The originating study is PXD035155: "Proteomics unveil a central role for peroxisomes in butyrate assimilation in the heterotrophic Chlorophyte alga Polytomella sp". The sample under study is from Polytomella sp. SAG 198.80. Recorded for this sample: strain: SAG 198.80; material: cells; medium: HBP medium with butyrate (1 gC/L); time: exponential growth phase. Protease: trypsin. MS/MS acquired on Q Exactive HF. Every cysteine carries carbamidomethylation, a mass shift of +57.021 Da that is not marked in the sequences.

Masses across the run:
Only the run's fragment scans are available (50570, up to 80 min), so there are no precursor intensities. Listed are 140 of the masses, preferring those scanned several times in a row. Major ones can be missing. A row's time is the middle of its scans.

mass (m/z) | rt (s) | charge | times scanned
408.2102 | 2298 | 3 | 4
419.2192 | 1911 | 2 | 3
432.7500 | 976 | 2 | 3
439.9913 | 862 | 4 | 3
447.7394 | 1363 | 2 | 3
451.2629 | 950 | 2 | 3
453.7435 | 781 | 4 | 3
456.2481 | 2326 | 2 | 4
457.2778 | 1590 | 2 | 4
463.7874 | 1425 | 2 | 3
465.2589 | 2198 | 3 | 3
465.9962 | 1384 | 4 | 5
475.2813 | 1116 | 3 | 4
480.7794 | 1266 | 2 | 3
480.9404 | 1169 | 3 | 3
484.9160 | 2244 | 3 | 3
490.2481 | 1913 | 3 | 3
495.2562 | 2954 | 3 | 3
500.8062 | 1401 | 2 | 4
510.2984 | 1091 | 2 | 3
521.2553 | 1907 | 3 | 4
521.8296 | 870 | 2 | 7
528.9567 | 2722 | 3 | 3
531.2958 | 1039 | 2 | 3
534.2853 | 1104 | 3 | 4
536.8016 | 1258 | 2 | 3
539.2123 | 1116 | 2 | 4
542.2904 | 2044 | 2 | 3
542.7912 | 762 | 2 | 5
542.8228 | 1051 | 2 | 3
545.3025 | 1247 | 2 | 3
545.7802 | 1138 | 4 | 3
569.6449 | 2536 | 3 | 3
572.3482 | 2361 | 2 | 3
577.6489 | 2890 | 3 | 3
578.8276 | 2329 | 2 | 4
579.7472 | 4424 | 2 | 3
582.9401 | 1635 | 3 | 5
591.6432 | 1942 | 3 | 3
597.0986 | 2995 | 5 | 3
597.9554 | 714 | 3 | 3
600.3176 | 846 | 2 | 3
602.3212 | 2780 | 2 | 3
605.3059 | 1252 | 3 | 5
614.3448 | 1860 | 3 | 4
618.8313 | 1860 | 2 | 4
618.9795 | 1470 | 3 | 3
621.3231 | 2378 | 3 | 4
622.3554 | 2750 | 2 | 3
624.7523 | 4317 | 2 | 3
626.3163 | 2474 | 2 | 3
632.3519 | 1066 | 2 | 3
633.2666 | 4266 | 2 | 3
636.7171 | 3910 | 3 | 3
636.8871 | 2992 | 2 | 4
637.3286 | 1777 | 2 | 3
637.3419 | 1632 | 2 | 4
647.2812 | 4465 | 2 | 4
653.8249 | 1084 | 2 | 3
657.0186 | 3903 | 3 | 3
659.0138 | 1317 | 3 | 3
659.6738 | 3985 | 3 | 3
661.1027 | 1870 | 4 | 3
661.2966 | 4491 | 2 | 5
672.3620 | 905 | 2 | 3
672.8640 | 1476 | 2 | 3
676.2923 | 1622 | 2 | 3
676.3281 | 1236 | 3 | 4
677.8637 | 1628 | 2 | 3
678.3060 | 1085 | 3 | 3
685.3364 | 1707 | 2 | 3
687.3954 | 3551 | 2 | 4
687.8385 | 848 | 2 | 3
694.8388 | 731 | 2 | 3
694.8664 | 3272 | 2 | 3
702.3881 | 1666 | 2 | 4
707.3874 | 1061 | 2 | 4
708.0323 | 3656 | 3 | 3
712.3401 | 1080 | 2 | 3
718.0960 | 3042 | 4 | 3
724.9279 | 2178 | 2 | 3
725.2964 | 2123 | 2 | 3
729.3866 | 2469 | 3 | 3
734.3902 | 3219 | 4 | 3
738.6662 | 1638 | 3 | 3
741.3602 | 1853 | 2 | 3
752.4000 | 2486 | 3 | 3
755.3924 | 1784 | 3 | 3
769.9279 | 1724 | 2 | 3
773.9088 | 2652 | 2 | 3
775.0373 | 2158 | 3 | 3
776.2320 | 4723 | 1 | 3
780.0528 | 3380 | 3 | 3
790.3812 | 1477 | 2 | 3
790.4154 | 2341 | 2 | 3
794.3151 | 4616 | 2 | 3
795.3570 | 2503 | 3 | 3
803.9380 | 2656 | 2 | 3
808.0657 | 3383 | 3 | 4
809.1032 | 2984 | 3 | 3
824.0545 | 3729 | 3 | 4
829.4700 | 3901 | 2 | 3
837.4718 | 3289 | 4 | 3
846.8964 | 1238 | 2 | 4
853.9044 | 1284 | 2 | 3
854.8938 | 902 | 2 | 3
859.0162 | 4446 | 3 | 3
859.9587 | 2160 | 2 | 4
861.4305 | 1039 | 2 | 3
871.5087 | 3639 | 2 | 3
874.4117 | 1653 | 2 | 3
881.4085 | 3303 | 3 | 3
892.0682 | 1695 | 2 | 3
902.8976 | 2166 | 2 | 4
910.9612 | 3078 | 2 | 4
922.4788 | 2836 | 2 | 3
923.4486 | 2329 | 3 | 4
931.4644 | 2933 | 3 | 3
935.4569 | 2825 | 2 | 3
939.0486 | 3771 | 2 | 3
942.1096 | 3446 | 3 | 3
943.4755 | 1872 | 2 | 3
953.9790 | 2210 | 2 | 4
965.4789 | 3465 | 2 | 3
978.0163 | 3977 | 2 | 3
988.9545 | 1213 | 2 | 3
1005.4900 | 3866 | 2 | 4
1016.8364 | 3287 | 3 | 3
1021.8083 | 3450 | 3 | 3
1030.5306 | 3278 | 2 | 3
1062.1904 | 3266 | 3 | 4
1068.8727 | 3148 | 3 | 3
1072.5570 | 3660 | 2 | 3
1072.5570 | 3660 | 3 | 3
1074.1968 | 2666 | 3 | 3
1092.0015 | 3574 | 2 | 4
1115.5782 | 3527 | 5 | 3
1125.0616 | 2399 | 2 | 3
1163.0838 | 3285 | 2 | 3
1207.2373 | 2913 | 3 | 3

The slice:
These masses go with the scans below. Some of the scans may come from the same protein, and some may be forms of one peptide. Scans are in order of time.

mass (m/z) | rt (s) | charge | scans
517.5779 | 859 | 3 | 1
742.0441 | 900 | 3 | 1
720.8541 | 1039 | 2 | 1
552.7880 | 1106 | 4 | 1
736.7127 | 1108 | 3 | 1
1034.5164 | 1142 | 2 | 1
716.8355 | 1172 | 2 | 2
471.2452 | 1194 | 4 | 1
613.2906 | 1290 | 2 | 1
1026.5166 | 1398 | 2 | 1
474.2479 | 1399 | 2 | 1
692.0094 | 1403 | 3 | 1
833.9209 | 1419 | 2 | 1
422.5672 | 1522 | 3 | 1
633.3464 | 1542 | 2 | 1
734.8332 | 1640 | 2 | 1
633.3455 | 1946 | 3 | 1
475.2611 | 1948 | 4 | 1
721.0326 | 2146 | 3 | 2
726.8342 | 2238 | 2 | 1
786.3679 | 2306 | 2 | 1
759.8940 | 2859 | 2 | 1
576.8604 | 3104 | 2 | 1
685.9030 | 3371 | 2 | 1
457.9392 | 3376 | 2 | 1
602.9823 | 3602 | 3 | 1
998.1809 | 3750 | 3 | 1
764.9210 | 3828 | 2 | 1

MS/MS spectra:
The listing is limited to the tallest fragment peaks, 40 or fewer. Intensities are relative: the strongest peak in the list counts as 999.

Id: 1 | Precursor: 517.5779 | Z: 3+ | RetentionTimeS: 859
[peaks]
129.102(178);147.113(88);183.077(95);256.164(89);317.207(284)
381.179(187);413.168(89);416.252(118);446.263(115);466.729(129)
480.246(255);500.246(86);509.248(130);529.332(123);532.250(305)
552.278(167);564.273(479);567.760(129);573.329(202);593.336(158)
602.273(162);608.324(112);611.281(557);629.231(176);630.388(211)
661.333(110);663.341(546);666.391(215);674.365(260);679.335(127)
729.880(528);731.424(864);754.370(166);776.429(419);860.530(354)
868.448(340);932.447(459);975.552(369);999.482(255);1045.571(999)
Rank 1: ETVSAMSDHIVM(+15.99)SK, 99%
Source protein: Elongation factor Tu, chloroplastic (PPAR00522_LOCUS3207, A0A6U0UDS7, Polytomella parva)
Explained peaks: 129.102 (y1-H2O), 147.113 (y1), 381.179 (y3), 416.252 (y4-CH4SO), 466.729 (y8^2), 480.246 (y4), 500.246 (y9-CH4SO^2), 529.332 (y5-CH4SO), 532.250 (y9^2), 567.760 (y10^2), 593.336 (y5), 602.273 (y11-H2O^2), 611.281 (y11^2), 666.391 (y6-CH4SO), 868.448 (y8-CH4SO), 932.447 (y8)

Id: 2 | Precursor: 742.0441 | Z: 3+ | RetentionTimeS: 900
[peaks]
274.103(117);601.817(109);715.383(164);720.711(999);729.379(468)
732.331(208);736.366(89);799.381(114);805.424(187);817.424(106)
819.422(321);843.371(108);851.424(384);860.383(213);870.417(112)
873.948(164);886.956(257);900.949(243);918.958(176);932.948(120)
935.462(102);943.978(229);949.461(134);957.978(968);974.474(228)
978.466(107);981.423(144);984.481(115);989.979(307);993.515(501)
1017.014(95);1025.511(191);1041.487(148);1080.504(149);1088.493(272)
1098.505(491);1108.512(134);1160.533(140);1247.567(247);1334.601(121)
Rank 1: RGVVFEETQRPGTPM(+15.99)YNVK, 90%
Source protein: Elongation factor Tu, chloroplastic (PPAR00522_LOCUS3207, A0A6U0UDS7, Polytomella parva)
Explained peaks: 601.817 (b10^2), 720.711 (prec-CH4SO^3), 729.379 (b13^2), 736.366 (prec-NH3^3), 817.424 (b7), 851.424 (b15^2), 932.948 (b16^2), 989.979 (b17^2), 1025.511 (y18-H2O^2)
Probable second peptide in the scan: TGDLGGNATTSDFTK, charge 2, m/z 742.85; its peaks: 274.103 (b3), 799.381 (y7), 870.417 (y8), 1041.487 (y10), 1098.505 (y11)

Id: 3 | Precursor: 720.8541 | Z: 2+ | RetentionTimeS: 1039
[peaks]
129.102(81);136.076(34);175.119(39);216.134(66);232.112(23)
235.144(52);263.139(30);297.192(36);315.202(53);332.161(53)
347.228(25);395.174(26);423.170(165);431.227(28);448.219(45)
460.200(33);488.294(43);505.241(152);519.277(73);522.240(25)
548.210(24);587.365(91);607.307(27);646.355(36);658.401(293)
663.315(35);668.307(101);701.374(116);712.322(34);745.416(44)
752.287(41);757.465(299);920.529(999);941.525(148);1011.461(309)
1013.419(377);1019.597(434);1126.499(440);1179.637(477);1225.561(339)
Rank 1: SKVLSEEYGWDK, 99%
Source protein: Elongation factor Tu, chloroplastic (PPAR00522_LOCUS3207, A0A6U0UDS7, Polytomella parva)
Explained peaks: 129.102 (y1-H2O), 136.076 (immonium Y), 216.134 (b2), 297.192 (b3-H2O), 315.202 (b3), 448.219 (y3), 505.241 (y4), 668.307 (y5), 1013.419 (y8), 1126.499 (y9), 1225.561 (y10)

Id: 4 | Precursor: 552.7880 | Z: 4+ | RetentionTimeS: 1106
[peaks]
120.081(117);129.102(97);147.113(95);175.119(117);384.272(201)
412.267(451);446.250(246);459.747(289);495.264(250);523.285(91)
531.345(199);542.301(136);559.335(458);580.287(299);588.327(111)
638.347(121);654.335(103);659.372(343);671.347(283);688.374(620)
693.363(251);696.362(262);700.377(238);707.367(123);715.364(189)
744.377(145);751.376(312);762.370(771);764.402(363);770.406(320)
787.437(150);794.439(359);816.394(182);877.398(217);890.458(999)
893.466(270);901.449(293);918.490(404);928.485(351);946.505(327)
Rank 1: RGVVFEETQRPGTPMYNVK, 90%
Source protein: Elongation factor Tu, chloroplastic (PPAR00522_LOCUS3207, A0A6U0UDS7, Polytomella parva)
Explained peaks: 120.081 (immonium F), 129.102 (y1-H2O), 147.113 (y1), 384.272 (a4), 412.267 (b4), 523.285 (y4), 542.301 (b5-NH3), 559.335 (b5), 654.335 (y5), 671.347 (b6-NH3), 688.374 (b6), 696.362 (y12^2), 751.376 (y6), 816.394 (y14-H2O^2), 901.449 (b8-NH3)

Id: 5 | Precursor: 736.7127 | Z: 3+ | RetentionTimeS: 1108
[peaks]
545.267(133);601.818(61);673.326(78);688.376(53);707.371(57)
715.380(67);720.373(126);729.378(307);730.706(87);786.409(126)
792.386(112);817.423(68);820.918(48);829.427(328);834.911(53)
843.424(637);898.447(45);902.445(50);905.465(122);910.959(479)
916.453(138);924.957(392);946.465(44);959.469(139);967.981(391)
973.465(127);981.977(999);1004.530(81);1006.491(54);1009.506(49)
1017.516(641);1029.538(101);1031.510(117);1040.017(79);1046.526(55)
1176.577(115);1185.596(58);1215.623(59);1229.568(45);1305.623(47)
Compared with scan 2, the neutral mass is about 15.99 Da lighter. Shared peaks include scan 2's b7, b10^2 and b13^2. Shifted by that mass, divided by the ion's charge: scan 2's b15^2 to 843.424, b16^2 to 924.957, b17^2 to 981.977.
Rank 1: RGVVFEETQRPGTPMYNVK, 99%
Source protein: Elongation factor Tu, chloroplastic (PPAR00522_LOCUS3207, A0A6U0UDS7, Polytomella parva)
Explained peaks: 601.818 (b10^2), 688.376 (b6), 720.373 (b13-H2O^2), 729.378 (b13^2), 730.706 (prec-H2O^3), 817.423 (b7), 834.911 (b15-NH3^2), 843.424 (b15^2), 924.957 (b16^2), 973.465 (b17-NH3^2), 981.977 (b17^2), 1017.516 (y18-H2O^2), 1031.510 (b18^2), 1046.526 (b9), 1185.596 (b10-NH3)

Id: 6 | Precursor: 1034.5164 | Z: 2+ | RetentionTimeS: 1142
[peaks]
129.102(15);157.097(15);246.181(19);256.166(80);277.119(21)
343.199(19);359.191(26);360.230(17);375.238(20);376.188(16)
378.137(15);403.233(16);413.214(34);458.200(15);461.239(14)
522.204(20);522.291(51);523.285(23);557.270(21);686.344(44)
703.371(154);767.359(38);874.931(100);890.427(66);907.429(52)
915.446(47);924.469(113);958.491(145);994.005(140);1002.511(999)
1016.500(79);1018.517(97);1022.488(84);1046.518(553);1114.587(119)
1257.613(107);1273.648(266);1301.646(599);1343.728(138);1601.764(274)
Rank 1: GVVFEETQRPGTPM(+15.99)YNVK, 99%
Source protein: Elongation factor Tu, chloroplastic (PPAR00522_LOCUS3207, A0A6U0UDS7, Polytomella parva)
Explained peaks: 129.102 (a2), 157.097 (b2), 246.181 (y2), 256.166 (b3), 343.199 (y3-NH3), 360.230 (y3), 375.238 (a4), 376.188 (internal VFE), 403.233 (b4), 522.204 (internal PM(+15.99)YN), 523.285 (y4), 890.427 (b8), 907.429 (y8-H2O), 1002.511 (prec-CH4SO^2), 1022.488 (y9), 1046.518 (b9), 1273.648 (a12), 1301.646 (b12)

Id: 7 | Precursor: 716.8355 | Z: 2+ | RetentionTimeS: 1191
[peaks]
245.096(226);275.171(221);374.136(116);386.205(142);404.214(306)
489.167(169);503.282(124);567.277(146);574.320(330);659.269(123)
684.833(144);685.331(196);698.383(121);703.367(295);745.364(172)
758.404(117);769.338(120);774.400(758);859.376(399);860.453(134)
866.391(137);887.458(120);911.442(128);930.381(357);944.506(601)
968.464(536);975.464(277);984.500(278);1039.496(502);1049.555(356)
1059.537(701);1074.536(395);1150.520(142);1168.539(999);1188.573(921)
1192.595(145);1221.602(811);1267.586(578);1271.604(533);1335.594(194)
Rank 1: PM(+15.99)EDGLAEAVEAGK, 98%
Source protein: Elongation factor Tu, chloroplastic (PPAR00522_LOCUS3207, A0A6U0UDS7, Polytomella parva)
Explained peaks: 245.096 (b2), 275.171 (y3), 374.136 (b3), 386.205 (y4-H2O), 404.214 (y4), 489.167 (b4), 503.282 (y5), 574.320 (y6), 659.269 (b6), 684.833 (prec-CH4SO^2), 685.331 (prec-CH4SO^2 iso1), 703.367 (y7), 774.400 (y8), 866.391 (b9-CH4SO), 930.381 (b9), 944.506 (y10), 1059.537 (y11), 1188.573 (y12), 1271.604 (y13-CH4SO), 1335.594 (y13)

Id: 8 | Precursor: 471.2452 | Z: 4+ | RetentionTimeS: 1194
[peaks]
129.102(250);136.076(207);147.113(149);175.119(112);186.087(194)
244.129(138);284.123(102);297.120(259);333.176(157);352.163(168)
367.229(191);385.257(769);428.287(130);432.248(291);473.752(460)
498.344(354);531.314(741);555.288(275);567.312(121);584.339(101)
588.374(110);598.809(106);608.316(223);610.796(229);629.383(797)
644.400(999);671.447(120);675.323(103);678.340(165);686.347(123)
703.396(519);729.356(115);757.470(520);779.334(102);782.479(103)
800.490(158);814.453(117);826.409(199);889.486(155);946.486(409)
Rank 1: SKVLSEEYGWDKEIAK, 90%
Source protein: Elongation factor Tu, chloroplastic (PPAR00522_LOCUS3207, A0A6U0UDS7, Polytomella parva)
Explained peaks: 129.102 (y1-H2O), 136.076 (immonium Y), 147.113 (y1), 428.287 (b4), 473.752 (y8^2), 555.288 (y9^2), 588.374 (y5), 610.796 (y10-H2O^2), 675.323 (y11-H2O^2), 703.396 (y6), 889.486 (y7), 946.486 (y8)

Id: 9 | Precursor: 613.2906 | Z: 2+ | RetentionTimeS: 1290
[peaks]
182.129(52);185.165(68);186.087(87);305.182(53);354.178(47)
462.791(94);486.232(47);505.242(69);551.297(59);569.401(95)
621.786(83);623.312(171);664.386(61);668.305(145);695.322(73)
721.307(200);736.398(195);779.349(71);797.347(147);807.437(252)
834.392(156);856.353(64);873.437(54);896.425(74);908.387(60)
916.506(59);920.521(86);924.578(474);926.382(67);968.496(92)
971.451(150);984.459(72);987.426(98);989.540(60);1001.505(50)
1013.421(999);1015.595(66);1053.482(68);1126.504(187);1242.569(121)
Against scan 3, this peptide measures about 215.13 Da lighter. Recurring here: that scan's y4, y5, y8 and y9.
Rank 1: VLSEEYGWDK, 99%
Source protein: Elongation factor Tu, chloroplastic (PPAR00522_LOCUS3207, A0A6U0UDS7, Polytomella parva)
Explained peaks: 185.165 (a2), 505.242 (y4), 668.305 (y5), 797.347 (y6), 908.387 (y7-H2O), 926.382 (y7), 1013.421 (y8), 1126.504 (y9)

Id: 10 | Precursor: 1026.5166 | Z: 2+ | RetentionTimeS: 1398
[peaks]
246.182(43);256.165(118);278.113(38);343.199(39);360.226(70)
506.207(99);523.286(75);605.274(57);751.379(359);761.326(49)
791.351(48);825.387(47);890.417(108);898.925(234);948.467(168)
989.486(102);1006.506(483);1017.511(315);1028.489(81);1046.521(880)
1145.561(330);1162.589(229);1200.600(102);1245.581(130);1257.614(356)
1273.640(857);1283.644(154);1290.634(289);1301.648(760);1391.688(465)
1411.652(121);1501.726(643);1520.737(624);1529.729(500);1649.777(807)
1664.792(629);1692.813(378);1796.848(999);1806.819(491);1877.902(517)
Against scan 6, this peptide measures about 16.00 Da lighter. Recurring here: scan 6's b3, b8, b9, b12, y2, y3 and y4. Moved by the same mass: that scan's y9 to 1006.506.
Rank 1: GVVFEETQRPGTPMYNVK, 99%
Source protein: Elongation factor Tu, chloroplastic (PPAR00522_LOCUS3207, A0A6U0UDS7, Polytomella parva)
Explained peaks: 246.182 (y2), 256.165 (b3), 278.113 (internal YN), 343.199 (y3-NH3), 360.226 (y3), 506.207 (internal PMYN), 523.286 (y4), 605.274 (internal PMYNV), 751.379 (y6), 825.387 (y14^2), 890.417 (b8), 898.925 (y15^2), 948.467 (y16^2), 989.486 (y9-NH3), 1006.506 (y9), 1017.511 (prec-H2O^2), 1046.521 (b9), 1145.561 (y10-NH3), 1162.589 (y10), 1200.600 (b11), 1273.640 (y11-NH3), 1283.644 (b12-H2O), 1290.634 (y11), 1301.648 (b12), 1391.688 (y12), 1520.737 (y13), 1529.729 (b14), 1649.777 (y14), 1664.792 (a15), 1692.813 (b15), 1796.848 (y15), 1806.819 (b16), 1877.902 (y16-H2O)

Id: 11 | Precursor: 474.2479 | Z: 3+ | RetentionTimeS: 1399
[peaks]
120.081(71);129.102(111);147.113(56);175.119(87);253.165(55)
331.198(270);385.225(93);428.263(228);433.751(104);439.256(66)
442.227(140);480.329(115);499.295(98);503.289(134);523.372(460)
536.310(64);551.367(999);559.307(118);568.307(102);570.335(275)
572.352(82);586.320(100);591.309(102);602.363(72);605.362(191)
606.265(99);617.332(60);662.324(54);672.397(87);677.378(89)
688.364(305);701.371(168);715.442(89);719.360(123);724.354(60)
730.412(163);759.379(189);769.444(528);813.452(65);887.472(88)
Rank 1: FHTGYLMAAPGVR isolated at M+1, 99%
Source protein: Small-subunit processome Utp12 domain-containing protein (PPAR00522_LOCUS9798, A0A7S0YFI3, Polytomella parva)
Explained peaks: 120.081 (immonium F), 175.119 (y1), 428.263 (y4), 499.295 (y5), 568.307 (y11^2), 570.335 (y6), 606.265 (b5), 701.371 (y7), 719.360 (b6)

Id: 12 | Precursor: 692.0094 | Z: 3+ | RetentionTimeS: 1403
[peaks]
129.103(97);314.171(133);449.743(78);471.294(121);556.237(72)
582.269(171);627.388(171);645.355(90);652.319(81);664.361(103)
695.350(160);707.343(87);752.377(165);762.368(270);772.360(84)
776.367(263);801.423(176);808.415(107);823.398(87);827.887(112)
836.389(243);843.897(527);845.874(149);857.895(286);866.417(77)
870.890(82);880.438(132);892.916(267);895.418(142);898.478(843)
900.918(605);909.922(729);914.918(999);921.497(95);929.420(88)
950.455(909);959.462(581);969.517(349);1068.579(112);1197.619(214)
Rank 1: no reliable match

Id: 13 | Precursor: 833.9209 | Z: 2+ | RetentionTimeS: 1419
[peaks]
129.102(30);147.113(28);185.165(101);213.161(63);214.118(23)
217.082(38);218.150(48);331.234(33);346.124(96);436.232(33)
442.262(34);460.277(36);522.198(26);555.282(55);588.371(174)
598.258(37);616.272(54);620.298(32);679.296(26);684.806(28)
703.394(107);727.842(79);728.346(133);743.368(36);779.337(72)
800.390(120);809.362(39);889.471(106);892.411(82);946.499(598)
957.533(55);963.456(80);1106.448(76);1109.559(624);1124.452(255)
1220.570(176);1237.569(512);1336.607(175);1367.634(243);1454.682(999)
Relative to scan 8, the neutral mass is about 215.12 Da lighter. The peaks in common include that scan's y1, y5, y6, y7, y8 and y9^2. Shifted by that mass: that scan's b4 to 213.161 (b2 here).
Rank 1: VLSEEYGWDKEIAK, 99%
Source protein: Elongation factor Tu, chloroplastic (PPAR00522_LOCUS3207, A0A6U0UDS7, Polytomella parva)
Explained peaks: 129.102 (y1-H2O), 147.113 (y1), 185.165 (a2), 213.161 (b2), 217.082 (internal SE), 218.150 (y2), 331.234 (y3), 346.124 (internal SEE), 436.232 (y7-H2O^2), 442.262 (y4-H2O), 460.277 (y4), 522.198 (internal YGWD), 555.282 (y9^2), 588.371 (y5), 703.394 (y6), 727.842 (y12^2), 728.346 (y12^2 iso1), 889.471 (y7), 946.499 (y8), 1109.559 (y9), 1336.607 (b11), 1367.634 (y11), 1454.682 (y12)

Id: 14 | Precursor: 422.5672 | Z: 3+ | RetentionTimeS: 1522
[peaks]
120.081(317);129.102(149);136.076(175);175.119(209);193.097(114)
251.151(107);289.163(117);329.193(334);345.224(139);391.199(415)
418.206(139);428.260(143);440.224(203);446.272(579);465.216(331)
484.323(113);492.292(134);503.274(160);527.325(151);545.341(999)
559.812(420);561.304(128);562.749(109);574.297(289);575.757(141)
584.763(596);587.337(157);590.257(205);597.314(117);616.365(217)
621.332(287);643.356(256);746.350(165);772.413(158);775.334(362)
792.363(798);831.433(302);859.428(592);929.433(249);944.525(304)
Rank 1: GTYANTLVTGIR, 90%
Source protein: Elongation factor Tu, chloroplastic (PPAR00522_LOCUS3207, A0A6U0UDS7, Polytomella parva)
Explained peaks: 136.076 (immonium Y), 175.119 (y1), 345.224 (y3), 428.260 (y4-H2O), 446.272 (y4), 527.325 (y5-H2O), 545.341 (y5), 590.257 (b6-H2O)

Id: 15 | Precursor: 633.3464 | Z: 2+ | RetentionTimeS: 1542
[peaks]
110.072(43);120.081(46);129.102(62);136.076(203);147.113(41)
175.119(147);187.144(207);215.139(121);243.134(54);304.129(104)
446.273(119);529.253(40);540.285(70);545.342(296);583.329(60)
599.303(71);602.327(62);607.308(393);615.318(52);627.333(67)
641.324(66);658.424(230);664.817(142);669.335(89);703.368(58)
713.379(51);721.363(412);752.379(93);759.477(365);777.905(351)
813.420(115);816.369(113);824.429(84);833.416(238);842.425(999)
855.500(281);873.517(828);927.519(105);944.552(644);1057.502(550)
The same neutral mass as scan 14, at another charge and at about the same time. Shared peaks include that scan's y1, y4 and y5.
Rank 1: GTYANTLVTGIR, 99%
Source protein: Elongation factor Tu, chloroplastic (PPAR00522_LOCUS3207, A0A6U0UDS7, Polytomella parva)
Explained peaks: 136.076 (immonium Y), 175.119 (y1), 187.144 (internal TL-CO), 215.139 (internal TL), 304.129 (b3-H2O), 446.273 (y4), 545.342 (y5), 658.424 (y6), 759.477 (y7), 855.500 (y8-H2O), 873.517 (y8), 927.519 (y9-NH3), 944.552 (y9)

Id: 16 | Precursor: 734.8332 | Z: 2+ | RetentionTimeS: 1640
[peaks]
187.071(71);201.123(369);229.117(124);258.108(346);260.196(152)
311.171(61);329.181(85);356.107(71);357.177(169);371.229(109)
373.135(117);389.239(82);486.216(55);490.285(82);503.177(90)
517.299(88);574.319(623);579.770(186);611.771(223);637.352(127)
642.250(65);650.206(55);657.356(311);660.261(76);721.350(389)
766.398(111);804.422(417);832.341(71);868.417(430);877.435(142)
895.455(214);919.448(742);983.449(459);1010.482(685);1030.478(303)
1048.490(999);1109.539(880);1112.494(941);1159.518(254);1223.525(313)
Rank 1: DLQEDFM(+15.99)GGAELK, 99%
Source protein: Elongation factor Tu, chloroplastic (PPAR00522_LOCUS3207, A0A6U0UDS7, Polytomella parva)
Explained peaks: 201.123 (a2), 229.117 (b2), 258.108 (internal QE), 260.196 (y2), 329.181 (a3), 357.177 (b3), 371.229 (y3-H2O), 373.135 (internal QED), 389.239 (y3), 486.216 (b4), 517.299 (y5), 574.319 (y6), 611.771 (y11-H2O^2), 657.356 (y7-CH4SO), 721.350 (y7), 804.422 (y8-CH4SO), 868.417 (y8), 919.448 (y9-CH4SO), 983.449 (y9), 1048.490 (y10-CH4SO), 1112.494 (y10), 1223.525 (y11-NH3)

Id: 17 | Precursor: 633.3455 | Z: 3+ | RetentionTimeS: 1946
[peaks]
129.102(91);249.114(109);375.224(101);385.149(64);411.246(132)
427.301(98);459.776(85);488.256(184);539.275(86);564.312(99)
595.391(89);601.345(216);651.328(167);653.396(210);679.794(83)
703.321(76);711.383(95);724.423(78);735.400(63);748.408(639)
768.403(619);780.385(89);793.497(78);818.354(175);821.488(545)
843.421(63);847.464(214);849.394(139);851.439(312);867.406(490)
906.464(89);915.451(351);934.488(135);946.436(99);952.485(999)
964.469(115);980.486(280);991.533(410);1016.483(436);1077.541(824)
Rank 1: KGLKPEPAPLSEFEDKL, 99%
Source protein: Elongation factor Tu, chloroplastic (PPAR00522_LOCUS3207, A0A6U0UDS7, Polytomella parva)
Explained peaks: 375.224 (y3), 411.246 (b8^2), 427.301 (b4), 459.776 (b9^2), 539.275 (y9^2), 651.328 (y5), 653.396 (b6), 780.385 (y6), 821.488 (b8), 849.394 (y7-H2O), 867.406 (y7), 980.486 (y8), 1077.541 (y9)

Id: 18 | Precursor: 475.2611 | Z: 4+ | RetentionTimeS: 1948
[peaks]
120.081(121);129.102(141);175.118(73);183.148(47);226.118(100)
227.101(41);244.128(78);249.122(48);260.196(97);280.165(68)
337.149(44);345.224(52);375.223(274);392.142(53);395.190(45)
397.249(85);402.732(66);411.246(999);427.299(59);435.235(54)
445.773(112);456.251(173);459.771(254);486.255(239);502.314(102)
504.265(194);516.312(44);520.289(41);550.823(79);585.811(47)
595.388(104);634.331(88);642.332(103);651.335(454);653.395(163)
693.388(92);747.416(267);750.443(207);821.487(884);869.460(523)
Same neutral mass as scan 17, in a different charge state and at about the same time. Recurring here: scan 17's b4, b6, b8, b8^2, b9^2, y3 and y5.
Rank 1: KGLKPEPAPLSEFEDKL, 99%
Source protein: Elongation factor Tu, chloroplastic (PPAR00522_LOCUS3207, A0A6U0UDS7, Polytomella parva)
Explained peaks: 120.081 (immonium F), 227.101 (internal PE), 244.128 (internal DK), 260.196 (y2), 375.223 (y3), 392.142 (internal FED), 395.190 (internal PEPA), 402.732 (b8-NH3^2), 411.246 (b8^2), 427.299 (b4), 459.771 (b9^2), 486.255 (y4-H2O), 504.265 (y4), 516.312 (b10^2), 550.823 (b11-H2O^2), 651.335 (y5), 653.395 (b6), 750.443 (b7), 821.487 (b8)

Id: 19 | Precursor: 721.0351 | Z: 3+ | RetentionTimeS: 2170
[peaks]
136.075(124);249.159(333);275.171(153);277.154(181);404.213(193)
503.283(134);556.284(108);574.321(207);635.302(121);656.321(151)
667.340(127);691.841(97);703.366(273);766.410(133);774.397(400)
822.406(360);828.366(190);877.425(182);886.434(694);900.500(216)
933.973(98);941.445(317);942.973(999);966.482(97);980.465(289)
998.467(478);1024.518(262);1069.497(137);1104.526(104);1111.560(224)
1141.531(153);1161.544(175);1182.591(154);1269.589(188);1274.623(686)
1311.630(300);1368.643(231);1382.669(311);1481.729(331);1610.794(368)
Against scan 7, this peptide measures about 728.43 Da heavier. Recurring here: that scan's y3, y4, y5, y6, y7 and y8.
Rank 1: LYIQARPMEDGLAEAVEAGK, 99%
Source protein: Elongation factor Tu, chloroplastic (PPAR00522_LOCUS3207, A0A6U0UDS7, Polytomella parva)
Explained peaks: 136.075 (immonium Y), 249.159 (a2), 275.171 (y3), 277.154 (b2), 404.213 (y4), 503.283 (y5), 574.321 (y6), 703.366 (y7), 774.397 (y8), 822.406 (y16^2), 877.425 (y17-H2O^2), 886.434 (y17^2), 933.973 (y18-H2O^2), 942.973 (y18^2), 1024.518 (y19^2), 1274.623 (b11)

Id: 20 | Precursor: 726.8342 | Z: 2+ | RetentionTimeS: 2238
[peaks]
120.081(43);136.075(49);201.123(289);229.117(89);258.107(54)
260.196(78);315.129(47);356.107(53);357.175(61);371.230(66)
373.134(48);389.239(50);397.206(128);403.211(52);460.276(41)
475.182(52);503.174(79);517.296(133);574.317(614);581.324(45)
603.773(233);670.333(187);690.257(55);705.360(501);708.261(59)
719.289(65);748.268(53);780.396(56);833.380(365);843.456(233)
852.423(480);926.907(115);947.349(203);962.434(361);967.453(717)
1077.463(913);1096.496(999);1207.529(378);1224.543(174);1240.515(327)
Relative to scan 16, this peptide measures about 16.00 Da lighter. The peaks in common include scan 16's b2, b3, y2, y3, y5 and y6. Moved by the same mass: scan 16's y7 to 705.360, y8 to 852.423, y9 to 967.453, y10 to 1096.496.
Rank 1: DLQEDFMGGAELK, 99%
Source protein: Elongation factor Tu, chloroplastic (PPAR00522_LOCUS3207, A0A6U0UDS7, Polytomella parva)
Explained peaks: 120.081 (immonium F), 201.123 (a2), 229.117 (b2), 258.107 (internal QE), 260.196 (y2), 315.129 (internal GGAE), 357.175 (b3), 371.230 (y3-H2O), 373.134 (internal QED), 389.239 (y3), 460.276 (y4), 517.296 (y5), 574.317 (y6), 603.773 (y11-H2O^2), 705.360 (y7), 852.423 (y8), 967.453 (y9), 1096.496 (y10), 1207.529 (y11-NH3), 1224.543 (y11)

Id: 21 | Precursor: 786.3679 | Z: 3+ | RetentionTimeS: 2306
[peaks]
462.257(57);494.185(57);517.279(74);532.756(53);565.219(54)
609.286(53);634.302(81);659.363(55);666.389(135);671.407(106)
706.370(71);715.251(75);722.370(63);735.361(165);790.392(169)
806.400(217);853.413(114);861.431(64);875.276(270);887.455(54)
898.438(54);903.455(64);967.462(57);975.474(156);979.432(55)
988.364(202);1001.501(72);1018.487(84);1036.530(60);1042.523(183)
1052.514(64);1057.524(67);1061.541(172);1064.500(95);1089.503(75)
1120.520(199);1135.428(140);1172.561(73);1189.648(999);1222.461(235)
Rank 1: KIWCFAPDTN(+0.98)GPNM(+15.99)MIDVTK isolated at M+2, 80% or KIWCFAPDTNGPNMM(+15.99)IDVTK isolated at M+3, 5% or something unlisted, 15%
Source protein: Elongation factor Tu, chloroplastic (PPAR00522_LOCUS3207, A0A6U0UDS7, Polytomella parva)
Explained peaks (best match): 462.257 (y4), 532.756 (y9^2), 706.370 (y6), 735.361 (b5), 806.400 (b6), 853.413 (y7), 903.455 (b7), 967.462 (y8), 1018.487 (b8), 1064.500 (y9), 1172.561 (y11-CH4SO)

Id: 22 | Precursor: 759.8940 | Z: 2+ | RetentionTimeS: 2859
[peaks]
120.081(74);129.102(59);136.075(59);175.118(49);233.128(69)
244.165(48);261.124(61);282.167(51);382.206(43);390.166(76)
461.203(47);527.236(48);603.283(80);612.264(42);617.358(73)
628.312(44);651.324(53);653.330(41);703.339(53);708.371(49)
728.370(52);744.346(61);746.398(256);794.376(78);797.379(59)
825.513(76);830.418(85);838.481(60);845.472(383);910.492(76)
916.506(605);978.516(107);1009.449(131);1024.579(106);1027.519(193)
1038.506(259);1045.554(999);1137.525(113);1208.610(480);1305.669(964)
Rank 1: VNPYEAVEESILR, 99%
Source protein: Sey1/RHD3-like three-helix bundle domain-containing protein (PPAR00522_LOCUS7927, A0A7S0UYT9, Polytomella parva)
Explained peaks: 136.075 (immonium Y), 175.118 (y1), 233.128 (internal PY-CO), 261.124 (internal PY), 390.166 (internal PYE), 461.203 (internal PYEA), 603.283 (b5), 617.358 (y5), 653.330 (y11^2), 746.398 (y6), 845.472 (y7), 916.506 (y8), 1045.554 (y9), 1208.610 (y10), 1305.669 (y11)

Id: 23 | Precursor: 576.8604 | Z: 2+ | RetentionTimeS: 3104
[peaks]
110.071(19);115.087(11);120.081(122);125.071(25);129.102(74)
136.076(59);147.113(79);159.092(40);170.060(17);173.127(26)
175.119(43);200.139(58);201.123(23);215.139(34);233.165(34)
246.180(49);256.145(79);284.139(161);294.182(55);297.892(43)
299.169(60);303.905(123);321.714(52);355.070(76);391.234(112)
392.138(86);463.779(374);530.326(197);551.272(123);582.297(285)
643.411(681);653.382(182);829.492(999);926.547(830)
Rank 1: LLPWLNAVVK, 99%
Source protein: Small-subunit processome Utp12 domain-containing protein (PPAR00522_LOCUS9798, A0A7S0YFI3, Polytomella parva)
Explained peaks: 129.102 (y1-H2O), 147.113 (y1), 159.092 (immonium W), 246.180 (y2), 256.145 (internal PW-CO), 284.139 (internal PW), 299.169 (internal LNA), 463.779 (y8^2), 530.326 (y5), 643.411 (y6), 829.492 (y7), 926.547 (y8)

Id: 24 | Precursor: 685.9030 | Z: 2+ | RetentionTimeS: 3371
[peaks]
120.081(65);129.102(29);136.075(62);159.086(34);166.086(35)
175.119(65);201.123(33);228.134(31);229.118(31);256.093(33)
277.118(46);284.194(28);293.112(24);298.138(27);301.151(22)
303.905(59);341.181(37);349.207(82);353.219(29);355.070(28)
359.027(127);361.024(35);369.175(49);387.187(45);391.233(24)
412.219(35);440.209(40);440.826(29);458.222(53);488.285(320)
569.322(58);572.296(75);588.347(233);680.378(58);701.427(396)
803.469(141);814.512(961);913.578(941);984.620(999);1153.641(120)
Rank 1: ADSLAVLLTQAIR, 99%
Source protein: Small-subunit processome Utp12 domain-containing protein (PPAR00522_LOCUS9798, A0A7S0YFI3, Polytomella parva)
Explained peaks: 175.119 (y1), 201.123 (internal SL), 256.093 (b3-H2O), 284.194 (internal LAV), 301.151 (internal TQA), 369.175 (b4-H2O), 387.187 (b4), 440.209 (b5-H2O), 458.222 (b5), 588.347 (y5), 701.427 (y6), 814.512 (y7), 913.578 (y8), 984.620 (y9)

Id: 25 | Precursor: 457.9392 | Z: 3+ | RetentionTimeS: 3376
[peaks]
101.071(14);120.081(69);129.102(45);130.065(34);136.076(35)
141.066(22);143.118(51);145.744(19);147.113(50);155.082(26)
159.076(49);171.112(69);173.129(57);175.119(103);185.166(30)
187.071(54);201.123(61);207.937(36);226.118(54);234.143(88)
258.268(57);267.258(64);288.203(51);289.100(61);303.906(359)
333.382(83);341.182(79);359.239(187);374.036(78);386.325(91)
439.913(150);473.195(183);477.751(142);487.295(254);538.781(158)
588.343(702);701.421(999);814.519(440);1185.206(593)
Rank 1: ADSLAVLLTQAIR isolated at M+1, 99%
Source protein: Small-subunit processome Utp12 domain-containing protein (PPAR00522_LOCUS9798, A0A7S0YFI3, Polytomella parva)
Explained peaks: 101.071 (immonium Q), 143.118 (internal AV-CO), 159.076 (a2), 171.112 (internal AV), 173.129 (internal SL-CO), 175.119 (y1), 187.071 (b2), 201.123 (internal SL), 288.203 (y2), 359.239 (y3), 487.295 (y4), 588.343 (y5), 701.421 (y6), 814.519 (y7)

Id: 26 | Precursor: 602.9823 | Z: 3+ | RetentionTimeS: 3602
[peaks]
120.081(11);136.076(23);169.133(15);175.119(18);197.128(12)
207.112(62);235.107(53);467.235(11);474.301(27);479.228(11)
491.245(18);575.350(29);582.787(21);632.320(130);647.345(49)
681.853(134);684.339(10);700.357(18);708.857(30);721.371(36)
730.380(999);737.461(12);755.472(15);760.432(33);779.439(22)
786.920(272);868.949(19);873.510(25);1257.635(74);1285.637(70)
Rank 1: AYLPVVESFGFTSVLR, carrying a sodium ion in place of a proton (+21.982 Da) at an undetermined site, 90%
Source protein: Elongation factor Tu, chloroplastic (PPAR00522_LOCUS3207, A0A6U0UDS7, Polytomella parva)
Explained peaks: 120.081 (immonium F), 136.076 (immonium Y), 169.133 (internal PV-CO), 175.119 (y1), 197.128 (internal PV), 207.112 (a2), 235.107 (b2), 474.301 (y4), 575.350 (y5), 582.787 (y10^2), 632.320 (y11^2), 681.853 (y12^2), 721.371 (y13-H2O^2), 730.380 (y13^2), 779.439 (y7), 786.920 (y14^2)

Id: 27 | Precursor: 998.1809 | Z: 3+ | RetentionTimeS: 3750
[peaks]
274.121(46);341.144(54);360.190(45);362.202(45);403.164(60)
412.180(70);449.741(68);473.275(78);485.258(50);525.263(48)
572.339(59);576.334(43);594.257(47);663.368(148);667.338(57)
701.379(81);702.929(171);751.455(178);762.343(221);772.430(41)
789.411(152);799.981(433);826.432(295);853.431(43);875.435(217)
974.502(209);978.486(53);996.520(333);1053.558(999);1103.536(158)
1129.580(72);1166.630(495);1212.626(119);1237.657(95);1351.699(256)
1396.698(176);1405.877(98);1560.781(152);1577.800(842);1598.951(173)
Rank 1: LCEPVYLVEIQAPENALGGIYSTLNTK, 99%
Source protein: Elongation factor Tu, chloroplastic (PPAR00522_LOCUS3207, A0A6U0UDS7, Polytomella parva)
Explained peaks: 274.121 (b2), 341.144 (internal PEN), 360.190 (internal PVY), 362.202 (y3), 403.164 (b3), 412.180 (internal APEN), 473.275 (internal PVYL), 525.263 (internal PENAL), 572.339 (internal PVYLV), 576.334 (y5), 663.368 (y6), 762.343 (b6), 789.411 (y15^2), 826.432 (y7), 875.435 (b7), 974.502 (b8), 996.520 (y9), 1053.558 (y10), 1103.536 (b9), 1166.630 (y11), 1237.657 (y12), 1351.699 (y13), 1560.781 (y15-NH3), 1577.800 (y15)

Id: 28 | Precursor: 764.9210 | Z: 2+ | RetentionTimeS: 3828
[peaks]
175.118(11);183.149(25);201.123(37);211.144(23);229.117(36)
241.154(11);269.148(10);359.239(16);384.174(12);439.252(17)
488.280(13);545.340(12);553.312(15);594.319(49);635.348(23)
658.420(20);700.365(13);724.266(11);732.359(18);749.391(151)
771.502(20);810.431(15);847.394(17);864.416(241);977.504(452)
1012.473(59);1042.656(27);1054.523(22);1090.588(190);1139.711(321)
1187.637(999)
Rank 1: DLIPLLDNFELAR, 99%
Source protein: GrpE protein homolog (PPAR00522_LOCUS13017, A0A7S0V586, Polytomella parva)
Explained peaks: 175.118 (y1), 183.149 (internal IP-CO), 201.123 (a2), 211.144 (internal IP), 229.117 (b2), 359.239 (y3), 439.252 (b4), 488.280 (y4), 594.319 (y10^2), 635.348 (y5), 700.365 (internal PLLDNF), 732.359 (y6-NH3), 749.391 (y6), 847.394 (y7-NH3), 864.416 (y7), 977.504 (y8), 1090.588 (y9), 1187.637 (y10)

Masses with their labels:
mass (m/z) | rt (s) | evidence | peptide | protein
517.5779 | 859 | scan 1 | ETVSAMSDHIVM(+15.99)SK | Elongation factor Tu, chloroplastic (A0A6U0UDS7)
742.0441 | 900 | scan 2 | RGVVFEETQRPGTPM(+15.99)YNVK | Elongation factor Tu, chloroplastic (A0A6U0UDS7)
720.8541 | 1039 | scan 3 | SKVLSEEYGWDK | Elongation factor Tu, chloroplastic (A0A6U0UDS7)
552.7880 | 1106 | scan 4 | RGVVFEETQRPGTPMYNVK | Elongation factor Tu, chloroplastic (A0A6U0UDS7)
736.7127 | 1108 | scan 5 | RGVVFEETQRPGTPMYNVK | Elongation factor Tu, chloroplastic (A0A6U0UDS7)
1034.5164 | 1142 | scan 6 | GVVFEETQRPGTPM(+15.99)YNVK | Elongation factor Tu, chloroplastic (A0A6U0UDS7)
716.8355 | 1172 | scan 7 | PM(+15.99)EDGLAEAVEAGK | Elongation factor Tu, chloroplastic (A0A6U0UDS7)
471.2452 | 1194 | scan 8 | SKVLSEEYGWDKEIAK | Elongation factor Tu, chloroplastic (A0A6U0UDS7)
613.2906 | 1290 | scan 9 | VLSEEYGWDK | Elongation factor Tu, chloroplastic (A0A6U0UDS7)
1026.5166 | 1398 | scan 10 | GVVFEETQRPGTPMYNVK | Elongation factor Tu, chloroplastic (A0A6U0UDS7)
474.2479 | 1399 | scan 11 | FHTGYLMAAPGVR isolated at M+1 | Small-subunit processome Utp12 domain-containing protein (A0A7S0YFI3)
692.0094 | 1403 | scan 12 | unassigned | -
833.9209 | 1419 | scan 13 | VLSEEYGWDKEIAK | Elongation factor Tu, chloroplastic (A0A6U0UDS7)
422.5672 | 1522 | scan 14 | GTYANTLVTGIR | Elongation factor Tu, chloroplastic (A0A6U0UDS7)
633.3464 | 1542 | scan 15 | GTYANTLVTGIR | Elongation factor Tu, chloroplastic (A0A6U0UDS7)
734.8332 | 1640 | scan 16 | DLQEDFM(+15.99)GGAELK | Elongation factor Tu, chloroplastic (A0A6U0UDS7)
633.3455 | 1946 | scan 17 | KGLKPEPAPLSEFEDKL | Elongation factor Tu, chloroplastic (A0A6U0UDS7)
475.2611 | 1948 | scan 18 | KGLKPEPAPLSEFEDKL | Elongation factor Tu, chloroplastic (A0A6U0UDS7)
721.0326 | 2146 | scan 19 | LYIQARPMEDGLAEAVEAGK | Elongation factor Tu, chloroplastic (A0A6U0UDS7)
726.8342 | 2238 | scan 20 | DLQEDFMGGAELK | Elongation factor Tu, chloroplastic (A0A6U0UDS7)
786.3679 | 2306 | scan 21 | KIWCFAPDTN(+0.98)GPNM(+15.99)MIDVTK isolated at M+2 (modification uncertain) | Elongation factor Tu, chloroplastic (A0A6U0UDS7)
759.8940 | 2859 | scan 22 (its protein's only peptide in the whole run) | VNPYEAVEESILR | Sey1/RHD3-like three-helix bundle domain-containing protein (A0A7S0UYT9) (rests on one peptide)
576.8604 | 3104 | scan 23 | LLPWLNAVVK | Small-subunit processome Utp12 domain-containing protein (A0A7S0YFI3)
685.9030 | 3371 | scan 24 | ADSLAVLLTQAIR | Small-subunit processome Utp12 domain-containing protein (A0A7S0YFI3)
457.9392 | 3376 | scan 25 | ADSLAVLLTQAIR isolated at M+1 | Small-subunit processome Utp12 domain-containing protein (A0A7S0YFI3)
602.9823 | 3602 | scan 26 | AYLPVVESFGFTSVLR plus a sodium ion in place of a proton (+21.982 Da), site not determined | Elongation factor Tu, chloroplastic (A0A6U0UDS7)
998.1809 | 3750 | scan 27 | LCEPVYLVEIQAPENALGGIYSTLNTK | Elongation factor Tu, chloroplastic (A0A6U0UDS7)
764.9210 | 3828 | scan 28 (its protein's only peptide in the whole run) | DLIPLLDNFELAR | GrpE protein homolog (A0A7S0V586) (rests on one peptide)

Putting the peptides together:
- Scans 1, 2, 3, 4, 5, 6, 7, 8, 9, 10, 13, 14, 15, 16, 17, 18, 19, 20, 21, 26 and 27: 15 peptides of Elongation factor Tu, chloroplastic (PPAR00522_LOCUS3207, A0A6U0UDS7, Polytomella parva). These scans cover residues 546-558, 568-581, 589-608, 619-654, 727-788, 815-826 and 829-845 of its 845 residues.
- Scans 11, 23, 24 and 25: 3 peptides of Small-subunit processome Utp12 domain-containing protein (PPAR00522_LOCUS9798, A0A7S0YFI3, Polytomella parva). These scans cover residues 35-47 and 101-123 of its 239 residues.